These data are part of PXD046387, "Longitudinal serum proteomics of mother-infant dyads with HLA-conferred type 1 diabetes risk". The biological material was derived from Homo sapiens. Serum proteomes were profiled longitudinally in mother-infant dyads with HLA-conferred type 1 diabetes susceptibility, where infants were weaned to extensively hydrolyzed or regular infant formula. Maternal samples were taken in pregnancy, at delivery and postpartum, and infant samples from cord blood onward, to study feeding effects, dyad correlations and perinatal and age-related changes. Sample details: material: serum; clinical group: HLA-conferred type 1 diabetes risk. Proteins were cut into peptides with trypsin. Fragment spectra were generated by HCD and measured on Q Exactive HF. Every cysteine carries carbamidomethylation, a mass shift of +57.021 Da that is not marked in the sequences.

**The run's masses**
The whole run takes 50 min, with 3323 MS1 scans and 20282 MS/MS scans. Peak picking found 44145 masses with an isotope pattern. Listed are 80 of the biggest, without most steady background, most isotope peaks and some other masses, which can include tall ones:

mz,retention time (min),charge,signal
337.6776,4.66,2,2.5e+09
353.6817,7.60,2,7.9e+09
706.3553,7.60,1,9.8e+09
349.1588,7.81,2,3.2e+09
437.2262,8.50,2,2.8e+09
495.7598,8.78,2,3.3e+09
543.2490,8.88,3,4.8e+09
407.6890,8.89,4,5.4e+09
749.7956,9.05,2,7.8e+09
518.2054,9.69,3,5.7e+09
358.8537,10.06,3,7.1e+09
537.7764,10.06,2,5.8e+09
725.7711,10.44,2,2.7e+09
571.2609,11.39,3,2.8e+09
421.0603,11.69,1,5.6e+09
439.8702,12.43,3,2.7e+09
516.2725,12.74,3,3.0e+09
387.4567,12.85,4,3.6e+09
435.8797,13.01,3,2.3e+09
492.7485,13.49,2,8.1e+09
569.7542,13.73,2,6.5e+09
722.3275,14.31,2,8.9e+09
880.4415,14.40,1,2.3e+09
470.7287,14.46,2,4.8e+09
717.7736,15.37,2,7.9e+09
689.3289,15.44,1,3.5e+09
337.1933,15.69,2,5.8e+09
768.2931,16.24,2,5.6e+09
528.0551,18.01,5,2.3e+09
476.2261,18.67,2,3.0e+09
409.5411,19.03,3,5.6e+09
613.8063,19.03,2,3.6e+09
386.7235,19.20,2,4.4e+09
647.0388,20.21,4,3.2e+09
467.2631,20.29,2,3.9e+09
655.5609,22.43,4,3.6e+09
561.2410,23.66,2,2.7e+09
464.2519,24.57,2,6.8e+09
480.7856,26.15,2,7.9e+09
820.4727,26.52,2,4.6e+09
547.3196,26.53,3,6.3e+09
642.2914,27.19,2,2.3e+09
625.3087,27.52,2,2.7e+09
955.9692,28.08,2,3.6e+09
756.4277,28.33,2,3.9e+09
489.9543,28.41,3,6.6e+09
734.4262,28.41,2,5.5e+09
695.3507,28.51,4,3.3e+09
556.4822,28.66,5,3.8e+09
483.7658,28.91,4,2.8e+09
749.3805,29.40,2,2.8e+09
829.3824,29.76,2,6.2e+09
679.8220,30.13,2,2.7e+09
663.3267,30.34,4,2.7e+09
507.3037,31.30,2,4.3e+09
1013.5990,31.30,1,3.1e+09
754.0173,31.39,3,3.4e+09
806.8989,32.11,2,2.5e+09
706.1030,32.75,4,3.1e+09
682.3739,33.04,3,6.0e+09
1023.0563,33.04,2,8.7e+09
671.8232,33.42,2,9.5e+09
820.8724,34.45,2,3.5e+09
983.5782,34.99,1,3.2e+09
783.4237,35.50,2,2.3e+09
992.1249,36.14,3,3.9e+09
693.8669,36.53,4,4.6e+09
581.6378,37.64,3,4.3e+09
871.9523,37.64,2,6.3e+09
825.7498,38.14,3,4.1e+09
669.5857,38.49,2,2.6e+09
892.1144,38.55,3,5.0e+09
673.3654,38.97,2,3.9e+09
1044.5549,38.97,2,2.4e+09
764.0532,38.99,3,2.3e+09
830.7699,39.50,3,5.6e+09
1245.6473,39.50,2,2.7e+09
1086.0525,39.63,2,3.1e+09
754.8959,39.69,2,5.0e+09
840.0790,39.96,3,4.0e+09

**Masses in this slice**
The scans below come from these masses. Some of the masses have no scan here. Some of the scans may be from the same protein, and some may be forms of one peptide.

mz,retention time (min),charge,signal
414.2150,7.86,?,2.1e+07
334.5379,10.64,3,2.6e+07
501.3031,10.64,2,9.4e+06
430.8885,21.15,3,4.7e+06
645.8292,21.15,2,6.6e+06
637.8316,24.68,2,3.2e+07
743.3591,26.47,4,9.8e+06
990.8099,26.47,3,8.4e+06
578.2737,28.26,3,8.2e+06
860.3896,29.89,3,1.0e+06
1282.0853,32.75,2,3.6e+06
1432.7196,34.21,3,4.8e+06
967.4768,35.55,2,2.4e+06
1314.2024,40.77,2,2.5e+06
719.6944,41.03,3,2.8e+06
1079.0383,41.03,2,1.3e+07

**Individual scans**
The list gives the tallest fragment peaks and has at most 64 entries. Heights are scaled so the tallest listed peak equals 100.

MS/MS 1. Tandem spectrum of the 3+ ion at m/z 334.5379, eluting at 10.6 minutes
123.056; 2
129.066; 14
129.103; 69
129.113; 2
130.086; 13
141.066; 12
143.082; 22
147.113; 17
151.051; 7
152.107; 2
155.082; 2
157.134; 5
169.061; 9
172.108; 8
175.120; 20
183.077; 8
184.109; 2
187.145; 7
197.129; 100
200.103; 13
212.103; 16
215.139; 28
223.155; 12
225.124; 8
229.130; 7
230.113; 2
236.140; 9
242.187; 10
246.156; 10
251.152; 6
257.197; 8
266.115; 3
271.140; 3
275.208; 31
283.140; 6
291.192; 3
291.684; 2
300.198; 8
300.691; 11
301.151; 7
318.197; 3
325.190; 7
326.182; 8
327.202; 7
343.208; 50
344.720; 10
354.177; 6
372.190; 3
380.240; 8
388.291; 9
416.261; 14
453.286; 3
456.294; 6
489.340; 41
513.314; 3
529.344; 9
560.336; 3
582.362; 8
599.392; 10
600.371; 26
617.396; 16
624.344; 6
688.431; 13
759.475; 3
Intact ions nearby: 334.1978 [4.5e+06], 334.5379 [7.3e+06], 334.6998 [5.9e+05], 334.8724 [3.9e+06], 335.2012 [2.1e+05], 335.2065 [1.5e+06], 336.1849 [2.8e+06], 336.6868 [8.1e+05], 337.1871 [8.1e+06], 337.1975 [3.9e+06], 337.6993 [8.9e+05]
Assigned peaks:
ion	m/z
y1 +K	147.113
y2 +K	275.208
y3 +I	388.291
y4 +T	489.340
y5 +Q	617.396
y6 +A	688.431
y6(2+)	344.720
y7 +A	759.475
y7(2+)	380.240
y1-18	129.103
y1-17	130.086
y2-18	257.197
y5-18	599.392
y5-17	600.371
y5-18(2+)	300.198
y5-17(2+)	300.691
b2-18	225.124
a2	215.139
internal-AAQ	271.140
internal-AQT-18	283.140
internal-AQT	301.151
internal-AAQT	372.190
Interpretation: ELAAQTIKK (99%)
From: Inter-alpha-trypsin inhibitor heavy chain H1 (ITIH1, P19827)

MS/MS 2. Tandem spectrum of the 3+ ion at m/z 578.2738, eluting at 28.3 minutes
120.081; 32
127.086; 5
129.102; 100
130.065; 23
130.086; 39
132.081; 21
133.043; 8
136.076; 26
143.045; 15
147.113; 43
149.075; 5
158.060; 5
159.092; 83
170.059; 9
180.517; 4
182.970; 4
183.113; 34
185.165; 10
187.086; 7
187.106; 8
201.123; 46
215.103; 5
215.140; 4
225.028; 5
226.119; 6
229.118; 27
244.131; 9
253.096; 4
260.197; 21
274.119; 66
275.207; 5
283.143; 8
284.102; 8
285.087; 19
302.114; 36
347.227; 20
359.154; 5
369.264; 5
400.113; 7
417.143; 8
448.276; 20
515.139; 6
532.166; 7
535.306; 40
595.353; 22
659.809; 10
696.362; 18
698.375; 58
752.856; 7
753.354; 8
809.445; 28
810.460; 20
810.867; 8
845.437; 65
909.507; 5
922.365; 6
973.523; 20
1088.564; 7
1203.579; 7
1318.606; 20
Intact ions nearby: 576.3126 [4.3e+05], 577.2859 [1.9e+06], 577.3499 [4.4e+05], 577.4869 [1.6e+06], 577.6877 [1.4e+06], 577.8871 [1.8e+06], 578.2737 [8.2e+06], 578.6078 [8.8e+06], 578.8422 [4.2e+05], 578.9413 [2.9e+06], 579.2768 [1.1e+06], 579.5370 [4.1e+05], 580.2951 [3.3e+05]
Assigned peaks:
ion	m/z
y1 +K	147.113
y2 +L	260.197
y3 +S	347.227
y4 +T	448.276
y5 +S	535.306
y6 +Y	698.375
y7 +F	845.437
y8 +K	973.523
y9 +D	1088.564
y10 +D	1203.579
y11 +D	1318.606
y11(2+)	659.809
y12(2+) +W	752.856
b2 +ID	229.118
y1-18	129.102
y1-17	130.086
a2	201.123
internal-DK	244.131
internal-DW-28	274.119
internal-DW	302.114
internal-DDK	359.154
internal-DWDD	532.166
F immonium	120.081
Y immonium	136.076
W immonium	159.092
y12(2+) isotope	753.354
Interpretation: IDWDDDKFYSTSLK (99%)
From: Immunoglobulin heavy variable 2-70D (IGHV2-70D, A0A0C4DH43)

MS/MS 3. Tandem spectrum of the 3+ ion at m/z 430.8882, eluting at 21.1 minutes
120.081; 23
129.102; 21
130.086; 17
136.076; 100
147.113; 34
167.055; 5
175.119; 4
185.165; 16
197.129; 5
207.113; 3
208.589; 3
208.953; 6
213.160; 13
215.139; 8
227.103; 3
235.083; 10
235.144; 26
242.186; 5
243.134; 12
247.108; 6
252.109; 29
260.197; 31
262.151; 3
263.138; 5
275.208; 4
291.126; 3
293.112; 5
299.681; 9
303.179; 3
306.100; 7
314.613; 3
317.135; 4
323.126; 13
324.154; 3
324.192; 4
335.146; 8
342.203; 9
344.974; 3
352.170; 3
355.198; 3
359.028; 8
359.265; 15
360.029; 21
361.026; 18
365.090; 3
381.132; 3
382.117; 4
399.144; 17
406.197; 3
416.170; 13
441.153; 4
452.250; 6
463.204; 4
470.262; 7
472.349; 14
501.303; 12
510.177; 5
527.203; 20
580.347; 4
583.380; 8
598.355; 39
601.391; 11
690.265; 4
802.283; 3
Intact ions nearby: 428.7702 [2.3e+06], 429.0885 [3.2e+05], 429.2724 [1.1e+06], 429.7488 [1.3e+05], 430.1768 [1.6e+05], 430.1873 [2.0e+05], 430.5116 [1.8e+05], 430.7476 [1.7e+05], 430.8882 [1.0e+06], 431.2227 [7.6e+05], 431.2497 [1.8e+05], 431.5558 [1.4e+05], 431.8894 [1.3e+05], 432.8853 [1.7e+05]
Assigned peaks:
ion	m/z
y1 +K	147.113
y2 +I	260.197
y3 +V	359.265
y4 +I	472.349
y5 +E	601.391
b2 +NH	252.109
b3 +M[+15.9949]	399.144
b4 +Q	527.203
b5 +Y	690.265
y1-18	129.102
y1-17	130.086
y2-18	242.186
y5-18	583.380
b2-17	235.083
b3-64	335.146
b3-18	381.132
b3-17	382.117
b4-64	463.204
b4-17	510.177
b6-17	802.283
internal-IV-28	185.165
internal-IV	213.160
internal-EI-28	215.139
internal-EI	243.134
internal-YE	293.112
internal-EIV-18	324.192
internal-EIV	342.203
internal-YEI	406.197
Y immonium	136.076
Interpretation: NHM[+15.9949]QYEIVIK (99%)
From: Inter-alpha-trypsin inhibitor heavy chain H1 (ITIH1, P19827)

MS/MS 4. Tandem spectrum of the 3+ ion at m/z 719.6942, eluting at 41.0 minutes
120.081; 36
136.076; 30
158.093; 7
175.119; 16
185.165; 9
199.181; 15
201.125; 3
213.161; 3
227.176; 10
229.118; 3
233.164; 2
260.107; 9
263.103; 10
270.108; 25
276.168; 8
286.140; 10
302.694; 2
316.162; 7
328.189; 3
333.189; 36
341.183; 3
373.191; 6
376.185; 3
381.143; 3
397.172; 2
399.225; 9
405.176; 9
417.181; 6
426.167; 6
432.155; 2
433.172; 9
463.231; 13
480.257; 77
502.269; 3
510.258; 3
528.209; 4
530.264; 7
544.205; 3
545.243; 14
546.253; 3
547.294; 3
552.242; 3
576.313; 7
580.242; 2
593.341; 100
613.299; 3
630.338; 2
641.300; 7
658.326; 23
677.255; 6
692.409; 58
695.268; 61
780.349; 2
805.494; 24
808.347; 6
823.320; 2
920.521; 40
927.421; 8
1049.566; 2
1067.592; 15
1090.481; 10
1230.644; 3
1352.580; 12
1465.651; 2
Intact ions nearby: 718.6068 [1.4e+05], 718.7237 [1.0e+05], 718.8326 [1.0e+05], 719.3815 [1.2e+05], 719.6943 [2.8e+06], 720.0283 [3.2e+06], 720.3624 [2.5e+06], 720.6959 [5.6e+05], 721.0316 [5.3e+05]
Assigned peaks:
ion	m/z
y1 +R	175.119
y2 +T	276.168
y3 +G	333.189
y4 +F	480.257
y5 +L	593.341
y6 +V	692.409
y7 +L	805.494
y8 +D	920.521
y9 +F	1067.592
y10 +Y	1230.644
b2 +IL	227.176
b4 +GD	399.225
b5 +M	530.264
b6 +Q	658.326
b9 +PGD	927.421
b10 +Y	1090.481
b12 +FD	1352.580
b13 +L	1465.651
y1-17	158.093
y3-17	316.162
y4-17	463.231
y5-17	576.313
y9-18	1049.566
b6-17	641.300
a2	199.181
a5	502.269
internal-LV-28	185.165
internal-DL-28	201.125
internal-LV	213.161
internal-DL	229.118
internal-MQ	260.107
internal-FD	263.103
internal-PGD	270.108
internal-LGD	286.140
internal-DLV	328.189
internal-FDL	376.185
internal-LGDM	417.181
internal-DYF	426.167
internal-GDMQ	432.155
internal-PGDY	433.172
internal-PGDYF	580.242
internal-PGDYFD	695.268
F immonium	120.081
Y immonium	136.076
Interpretation: ILGDMQPGDYFDLVLFGTR (99%)
From: Inter-alpha-trypsin inhibitor heavy chain H1 (ITIH1, P19827)

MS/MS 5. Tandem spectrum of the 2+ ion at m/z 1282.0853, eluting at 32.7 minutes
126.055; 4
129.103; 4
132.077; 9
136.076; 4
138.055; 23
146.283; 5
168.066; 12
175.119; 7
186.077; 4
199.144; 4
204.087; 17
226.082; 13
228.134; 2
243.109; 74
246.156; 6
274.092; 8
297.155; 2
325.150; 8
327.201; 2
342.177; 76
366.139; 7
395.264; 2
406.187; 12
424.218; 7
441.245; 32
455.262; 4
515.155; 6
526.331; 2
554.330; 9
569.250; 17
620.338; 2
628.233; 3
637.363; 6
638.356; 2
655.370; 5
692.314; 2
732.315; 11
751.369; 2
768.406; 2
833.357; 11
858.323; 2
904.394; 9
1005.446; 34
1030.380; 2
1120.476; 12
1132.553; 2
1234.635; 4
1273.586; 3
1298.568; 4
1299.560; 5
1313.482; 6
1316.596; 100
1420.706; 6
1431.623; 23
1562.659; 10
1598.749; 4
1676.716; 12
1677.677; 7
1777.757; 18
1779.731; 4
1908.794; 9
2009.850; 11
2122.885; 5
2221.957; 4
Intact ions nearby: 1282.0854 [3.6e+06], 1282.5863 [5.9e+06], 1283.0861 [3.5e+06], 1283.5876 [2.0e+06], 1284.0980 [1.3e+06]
Assigned peaks:
ion	m/z
y1 +R	175.119
y2 +A	246.156
y3 +C	406.187
y4 +Y	569.250
y5 +Y	732.315
y6 +T	833.357
y7 +A	904.394
y8 +T	1005.446
y9 +D	1120.476
y11 +PV	1316.596
y12 +D	1431.623
y13 +M	1562.659
y14 +N	1676.716
y15 +T	1777.757
y16 +M	1908.794
y17 +T	2009.850
b2 +NQ	243.109
b3 +V	342.177
b4 +V	441.245
b5 +L	554.330
b6 +T	655.370
b10	1132.553
y11-18	1298.568
y11-17	1299.560
b2-17	226.082
b3-17	325.150
b4-17	424.218
b6-18	637.363
b6-17	638.356
b7-18	768.406
a5	526.331
p-17(2+)	1273.586
internal-VV	199.144
internal-QV	228.134
internal-QVV	327.201
Y immonium	136.076
Interpretation: NQVVLTMTNMDPVDTATYYCAR (99%)
From: Immunoglobulin heavy variable 2-70D (IGHV2-70D, A0A0C4DH43) (or a close relative)

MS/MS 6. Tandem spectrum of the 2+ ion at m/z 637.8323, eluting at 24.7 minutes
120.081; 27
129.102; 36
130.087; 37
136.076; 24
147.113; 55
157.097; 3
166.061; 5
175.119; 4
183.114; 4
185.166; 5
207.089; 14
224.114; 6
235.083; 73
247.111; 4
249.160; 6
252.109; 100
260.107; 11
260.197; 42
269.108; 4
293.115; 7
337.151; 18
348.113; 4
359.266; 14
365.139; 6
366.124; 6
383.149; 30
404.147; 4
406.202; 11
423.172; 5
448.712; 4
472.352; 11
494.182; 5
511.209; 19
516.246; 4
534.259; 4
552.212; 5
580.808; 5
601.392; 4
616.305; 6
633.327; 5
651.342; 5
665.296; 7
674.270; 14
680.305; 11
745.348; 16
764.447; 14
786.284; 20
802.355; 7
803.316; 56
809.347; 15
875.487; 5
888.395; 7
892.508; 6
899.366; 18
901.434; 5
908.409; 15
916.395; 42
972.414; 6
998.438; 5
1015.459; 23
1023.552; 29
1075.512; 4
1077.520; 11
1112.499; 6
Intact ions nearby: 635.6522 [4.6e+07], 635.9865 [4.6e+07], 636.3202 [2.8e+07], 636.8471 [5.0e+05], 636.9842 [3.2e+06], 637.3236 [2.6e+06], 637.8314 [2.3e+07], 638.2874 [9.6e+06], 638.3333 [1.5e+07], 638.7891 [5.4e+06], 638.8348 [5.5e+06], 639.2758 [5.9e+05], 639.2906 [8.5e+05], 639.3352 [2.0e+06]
Against scan 3, the neutral mass is about 15.99 Da lighter. Shared peaks include scan 3's b2, y1, y2, y3, y4 and y5. Moved by the same mass: that scan's b3 to 383.149, b4 to 511.209, b5 to 674.270.
Assigned peaks:
ion	m/z
y1 +K	147.113
y2 +I	260.197
y3 +V	359.266
y4 +I	472.352
y5 +E	601.392
y6 +Y	764.447
y7 +Q	892.508
y8 +M	1023.552
y9(2+) +H	580.808
b2 +NH	252.109
b3 +M	383.149
b4 +Q	511.209
b5 +Y	674.270
b6 +E	803.316
b7 +I	916.395
b8 +V	1015.459
y1-18	129.102
y1-17	130.087
y7-17	875.487
b2-17	235.083
b3-18	365.139
b3-17	366.124
b4-17	494.182
b6-17	786.284
b7-17	899.366
b8-17	998.438
a2	224.114
internal-MQ	260.107
internal-HM	269.108
internal-YE	293.115
internal-MQY	423.172
internal-QYEI	534.259
internal-MQYE	552.212
Y immonium	136.076
Interpretation: NHMQYEIVIK (99%)
From: Inter-alpha-trypsin inhibitor heavy chain H1 (ITIH1, P19827)

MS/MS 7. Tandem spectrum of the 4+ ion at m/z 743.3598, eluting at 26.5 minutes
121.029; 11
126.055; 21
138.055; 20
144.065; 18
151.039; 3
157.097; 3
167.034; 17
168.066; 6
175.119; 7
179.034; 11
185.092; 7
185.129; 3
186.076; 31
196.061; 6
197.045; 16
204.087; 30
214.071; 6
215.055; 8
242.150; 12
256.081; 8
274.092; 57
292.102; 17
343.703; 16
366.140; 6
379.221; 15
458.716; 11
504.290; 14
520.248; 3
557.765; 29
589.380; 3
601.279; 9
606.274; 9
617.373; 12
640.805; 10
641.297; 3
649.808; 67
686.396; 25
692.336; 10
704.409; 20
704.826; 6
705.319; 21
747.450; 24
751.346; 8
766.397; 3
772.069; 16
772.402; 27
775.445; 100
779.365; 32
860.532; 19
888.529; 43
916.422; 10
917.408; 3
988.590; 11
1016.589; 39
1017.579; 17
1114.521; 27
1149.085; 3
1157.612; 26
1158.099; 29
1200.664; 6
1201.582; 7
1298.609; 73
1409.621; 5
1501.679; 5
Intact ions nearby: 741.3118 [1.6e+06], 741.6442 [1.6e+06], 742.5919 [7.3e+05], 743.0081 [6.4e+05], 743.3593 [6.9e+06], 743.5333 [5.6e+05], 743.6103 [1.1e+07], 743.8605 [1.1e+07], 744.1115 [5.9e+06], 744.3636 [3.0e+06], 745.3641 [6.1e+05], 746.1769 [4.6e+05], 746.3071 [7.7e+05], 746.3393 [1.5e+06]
Assigned peaks:
ion	m/z
y1 +R	175.119
y6	692.336
y7 +S	779.365
y8 +H	916.422
y8(2+)	458.716
y10 +PT	1114.521
y10(2+)	557.765
y11(2+) +S	601.279
y12 +P	1298.609
y12(2+)	649.808
b4	504.290
b5 +L	617.373
b6 +S	704.409
b7 +A	775.445
b8 +L	888.529
b9 +Q	1016.589
b11 +PS	1200.664
y12-18(2+)	640.805
y12-17(2+)	641.297
y13-18(2+)	704.826
y13-17(2+)	705.319
b6-18	686.396
b6-18(2+)	343.703
b7-18(2+)	379.221
a5	589.380
a7	747.450
a8	860.532
a9	988.590
HexNAc fragment oxonium	138.055
HexNAc fragment oxonium	144.065
HexNAc-2H2O oxonium	168.066
HexNAc-H2O oxonium	186.076
HexNAc oxonium	204.087
NeuAc-H2O oxonium	274.092
NeuAc oxonium	292.102
HexHexNAc oxonium	366.140
Y0(3+)	772.069
internal-PS-28	157.097
internal-PS	185.092
internal-AL	185.129
internal-LQ	242.150
internal-PSPTH	520.248
Y0(3+) isotope	772.402
Interpretation: RTFVLSALQPSPTHSSSNTQR + O-linked sugar of composition HexNAc1Hex1NeuAc1 (+656.228 Da) (site open) (90%)
From: Inter-alpha-trypsin inhibitor heavy chain H1 (ITIH1, P19827)

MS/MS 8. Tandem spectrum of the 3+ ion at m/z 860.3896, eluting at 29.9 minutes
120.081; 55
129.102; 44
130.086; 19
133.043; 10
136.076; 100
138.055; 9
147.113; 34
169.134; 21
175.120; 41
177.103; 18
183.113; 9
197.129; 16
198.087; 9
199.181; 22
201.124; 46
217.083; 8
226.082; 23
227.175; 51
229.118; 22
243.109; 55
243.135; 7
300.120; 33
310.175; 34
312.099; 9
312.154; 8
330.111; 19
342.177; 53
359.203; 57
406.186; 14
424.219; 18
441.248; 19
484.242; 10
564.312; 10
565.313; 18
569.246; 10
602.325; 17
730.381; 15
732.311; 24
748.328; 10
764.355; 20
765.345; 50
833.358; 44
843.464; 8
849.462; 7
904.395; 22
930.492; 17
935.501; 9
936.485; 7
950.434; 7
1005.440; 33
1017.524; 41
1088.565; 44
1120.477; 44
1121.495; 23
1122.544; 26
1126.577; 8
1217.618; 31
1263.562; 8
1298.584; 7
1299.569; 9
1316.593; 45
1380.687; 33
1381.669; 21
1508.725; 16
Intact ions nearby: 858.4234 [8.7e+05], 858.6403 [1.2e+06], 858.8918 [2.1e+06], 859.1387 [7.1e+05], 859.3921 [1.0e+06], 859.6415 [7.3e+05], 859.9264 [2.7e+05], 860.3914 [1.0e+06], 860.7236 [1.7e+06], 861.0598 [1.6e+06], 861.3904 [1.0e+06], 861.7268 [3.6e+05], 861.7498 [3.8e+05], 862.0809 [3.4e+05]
Compared with scan 5, the neutral mass is about 15.99 Da heavier. The peaks in common include that scan's y3, y4, y5, y6, y7, y8, y9 and y11.
Assigned peaks:
ion	m/z
y1 +R	175.120
y3 +CA	406.186
y4 +Y	569.246
y5 +Y	732.311
y6 +T	833.358
y7 +A	904.395
y8 +T	1005.440
y9 +D	1120.477
y11 +PV	1316.593
b2 +NQ	243.109
b3 +V	342.177
b4 +V	441.248
b9	1017.524
b11 +MD	1263.562
y11-18	1298.584
y11-17	1299.569
b2-17	226.082
b4-17	424.219
internal-DPV	312.154
internal-PVDTA	484.242
C(cam) immonium	133.043
Y immonium	136.076
Interpretation: NQVVLTM[+15.9949]TNMDPVDTATYYCAR (65%) / NQVVLTMTNM[+15.9949]DPVDTATYYCAR (30%)
The site of the modification is ambiguous.
From: Immunoglobulin heavy variable 2-70D (IGHV2-70D, A0A0C4DH43) (or a close relative)

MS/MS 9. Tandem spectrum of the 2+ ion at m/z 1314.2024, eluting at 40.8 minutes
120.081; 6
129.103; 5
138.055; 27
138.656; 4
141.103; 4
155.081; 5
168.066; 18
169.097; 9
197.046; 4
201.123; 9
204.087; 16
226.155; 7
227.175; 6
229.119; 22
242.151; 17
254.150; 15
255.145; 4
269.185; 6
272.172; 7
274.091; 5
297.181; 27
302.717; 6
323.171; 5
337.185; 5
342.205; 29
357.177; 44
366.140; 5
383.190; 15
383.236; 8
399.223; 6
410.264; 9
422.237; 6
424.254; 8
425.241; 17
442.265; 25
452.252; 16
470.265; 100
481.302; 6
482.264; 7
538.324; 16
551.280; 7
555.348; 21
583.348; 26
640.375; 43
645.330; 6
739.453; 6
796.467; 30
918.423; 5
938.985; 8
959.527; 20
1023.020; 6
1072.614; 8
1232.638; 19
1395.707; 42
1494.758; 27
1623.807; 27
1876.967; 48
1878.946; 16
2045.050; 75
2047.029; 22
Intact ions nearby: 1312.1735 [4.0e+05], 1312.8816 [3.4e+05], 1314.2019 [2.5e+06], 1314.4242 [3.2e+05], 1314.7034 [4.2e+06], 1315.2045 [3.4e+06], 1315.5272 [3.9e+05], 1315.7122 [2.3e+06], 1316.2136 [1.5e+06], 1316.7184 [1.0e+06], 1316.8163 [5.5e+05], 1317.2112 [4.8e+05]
Assigned peaks:
ion	m/z
y2 +PR	272.172
y6	640.375
y7 +V	739.453
y8 +G	796.467
y9 +Y	959.527
y10 +L	1072.614
y11 +C	1232.638
y12 +Y	1395.707
y13 +V	1494.758
y14 +E	1623.807
y17 +PGV	1876.967
y17(2+)	938.985
y19(2+) +PA	1023.020
b2 +DL	229.119
b3 +L	342.205
b5 +AG	470.265
b6 +L	583.348
b20	2045.050
y2-17	255.145
b5-18	452.252
a2	201.123
a5	442.265
a6	555.348
internal-PA-28	141.103
internal-PG	155.081
internal-PA	169.097
internal-LL	227.175
internal-LAG	242.151
internal-PGV	254.150
internal-PAPG	323.171
internal-PGVE	383.190
internal-PAPGV	422.237
internal-PGVEV	482.264
internal-PAPGVE	551.280
Interpretation: DLLAGLPAPGVEVYCLYGVGLPTPR (99%)
From: Phosphatidylcholine-sterol acyltransferase (LCAT, P04180)

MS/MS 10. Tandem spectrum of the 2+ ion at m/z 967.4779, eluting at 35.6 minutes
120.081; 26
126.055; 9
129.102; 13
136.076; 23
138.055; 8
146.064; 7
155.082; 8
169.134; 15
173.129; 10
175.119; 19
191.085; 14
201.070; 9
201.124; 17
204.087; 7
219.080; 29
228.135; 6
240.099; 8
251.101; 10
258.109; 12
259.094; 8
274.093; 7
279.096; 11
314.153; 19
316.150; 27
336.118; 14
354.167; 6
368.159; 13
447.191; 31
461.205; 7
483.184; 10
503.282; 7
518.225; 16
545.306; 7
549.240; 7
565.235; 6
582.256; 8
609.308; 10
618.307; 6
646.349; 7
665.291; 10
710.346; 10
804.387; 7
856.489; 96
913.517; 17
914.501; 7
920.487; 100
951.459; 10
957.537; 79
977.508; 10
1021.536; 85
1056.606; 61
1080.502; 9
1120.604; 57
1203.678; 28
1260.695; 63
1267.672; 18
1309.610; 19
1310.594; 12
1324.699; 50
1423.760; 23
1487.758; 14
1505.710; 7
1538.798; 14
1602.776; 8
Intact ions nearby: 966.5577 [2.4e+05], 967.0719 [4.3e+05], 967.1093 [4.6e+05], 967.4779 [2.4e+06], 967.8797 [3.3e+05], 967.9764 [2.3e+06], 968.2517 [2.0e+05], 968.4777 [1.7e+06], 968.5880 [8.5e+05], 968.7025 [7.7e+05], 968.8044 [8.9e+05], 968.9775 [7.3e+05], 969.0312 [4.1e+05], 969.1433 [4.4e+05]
Assigned peaks:
ion	m/z
y1 +R	175.119
y5	609.308
y6 +T	710.346
y8 +PL	920.487
y9 +T	1021.536
y10 +V	1120.604
y11 +F	1267.672
y12 +G	1324.699
y13 +Y	1487.758
y14 +D	1602.776
b2 +MS	219.080
b4 +LD	447.191
y5-64	545.306
y6-64	646.349
y8-64	856.489
y9-64	957.537
y10-64	1056.606
y11-64	1203.678
y12-64	1260.695
y13-64	1423.760
b2-18	201.070
b3-18	314.153
a2	191.085
internal-SL-28	173.129
internal-SL	201.124
internal-DY-28	251.101
internal-DY	279.096
internal-SLD	316.150
internal-DYG	336.118
internal-YGF	368.159
internal-DYGF	483.184
F immonium	120.081
Y immonium	136.076
Interpretation: MSLDYGFVTPLTSM[+15.9949]SIR (99%)
From: Inter-alpha-trypsin inhibitor heavy chain H1 (ITIH1, P19827)

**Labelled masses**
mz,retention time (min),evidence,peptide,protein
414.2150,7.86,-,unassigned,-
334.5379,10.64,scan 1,ELAAQTIKK,ITIH1
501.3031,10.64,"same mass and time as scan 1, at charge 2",ELAAQTIKK,ITIH1
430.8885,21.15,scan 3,NHM[+15.9949]QYEIVIK,ITIH1
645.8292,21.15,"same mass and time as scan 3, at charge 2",NHM[+15.9949]QYEIVIK,ITIH1
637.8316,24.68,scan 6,NHMQYEIVIK,ITIH1
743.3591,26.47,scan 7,RTFVLSALQPSPTHSSSNTQR + O-linked sugar of composition HexNAc1Hex1NeuAc1 (+656.228 Da) (site open),ITIH1
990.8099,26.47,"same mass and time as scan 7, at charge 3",RTFVLSALQPSPTHSSSNTQR with O-linked sugar of composition HexNAc1Hex1NeuAc1 (+656.228 Da) (unlocalised),ITIH1
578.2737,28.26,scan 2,IDWDDDKFYSTSLK,IGHV2-70D
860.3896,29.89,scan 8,NQVVLTM[+15.9949]TNMDPVDTATYYCAR (site uncertain),IGHV2-70D (or a close relative)
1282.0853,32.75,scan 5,NQVVLTMTNMDPVDTATYYCAR,IGHV2-70D (or a close relative)
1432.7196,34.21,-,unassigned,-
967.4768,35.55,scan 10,MSLDYGFVTPLTSM[+15.9949]SIR,ITIH1
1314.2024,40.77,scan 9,DLLAGLPAPGVEVYCLYGVGLPTPR,LCAT
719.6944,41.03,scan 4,ILGDMQPGDYFDLVLFGTR,ITIH1
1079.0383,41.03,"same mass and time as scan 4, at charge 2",ILGDMQPGDYFDLVLFGTR,ITIH1

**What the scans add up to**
- Scans 1, 3, 4, 6, 7 and 10: 5 peptides of Inter-alpha-trypsin inhibitor heavy chain H1 (ITIH1, P19827). These scans cover residues 171-180, 215-223, 318-336, 596-612 and 641-661 of its 911 residues.
- Scans 2, 5 and 8: 2 peptides of Immunoglobulin heavy variable 2-70D (IGHV2-70D, A0A0C4DH43). These scans cover residues 72-85 and 97-118 of its 119 residues. 1 of the peptides could also come from a close relative.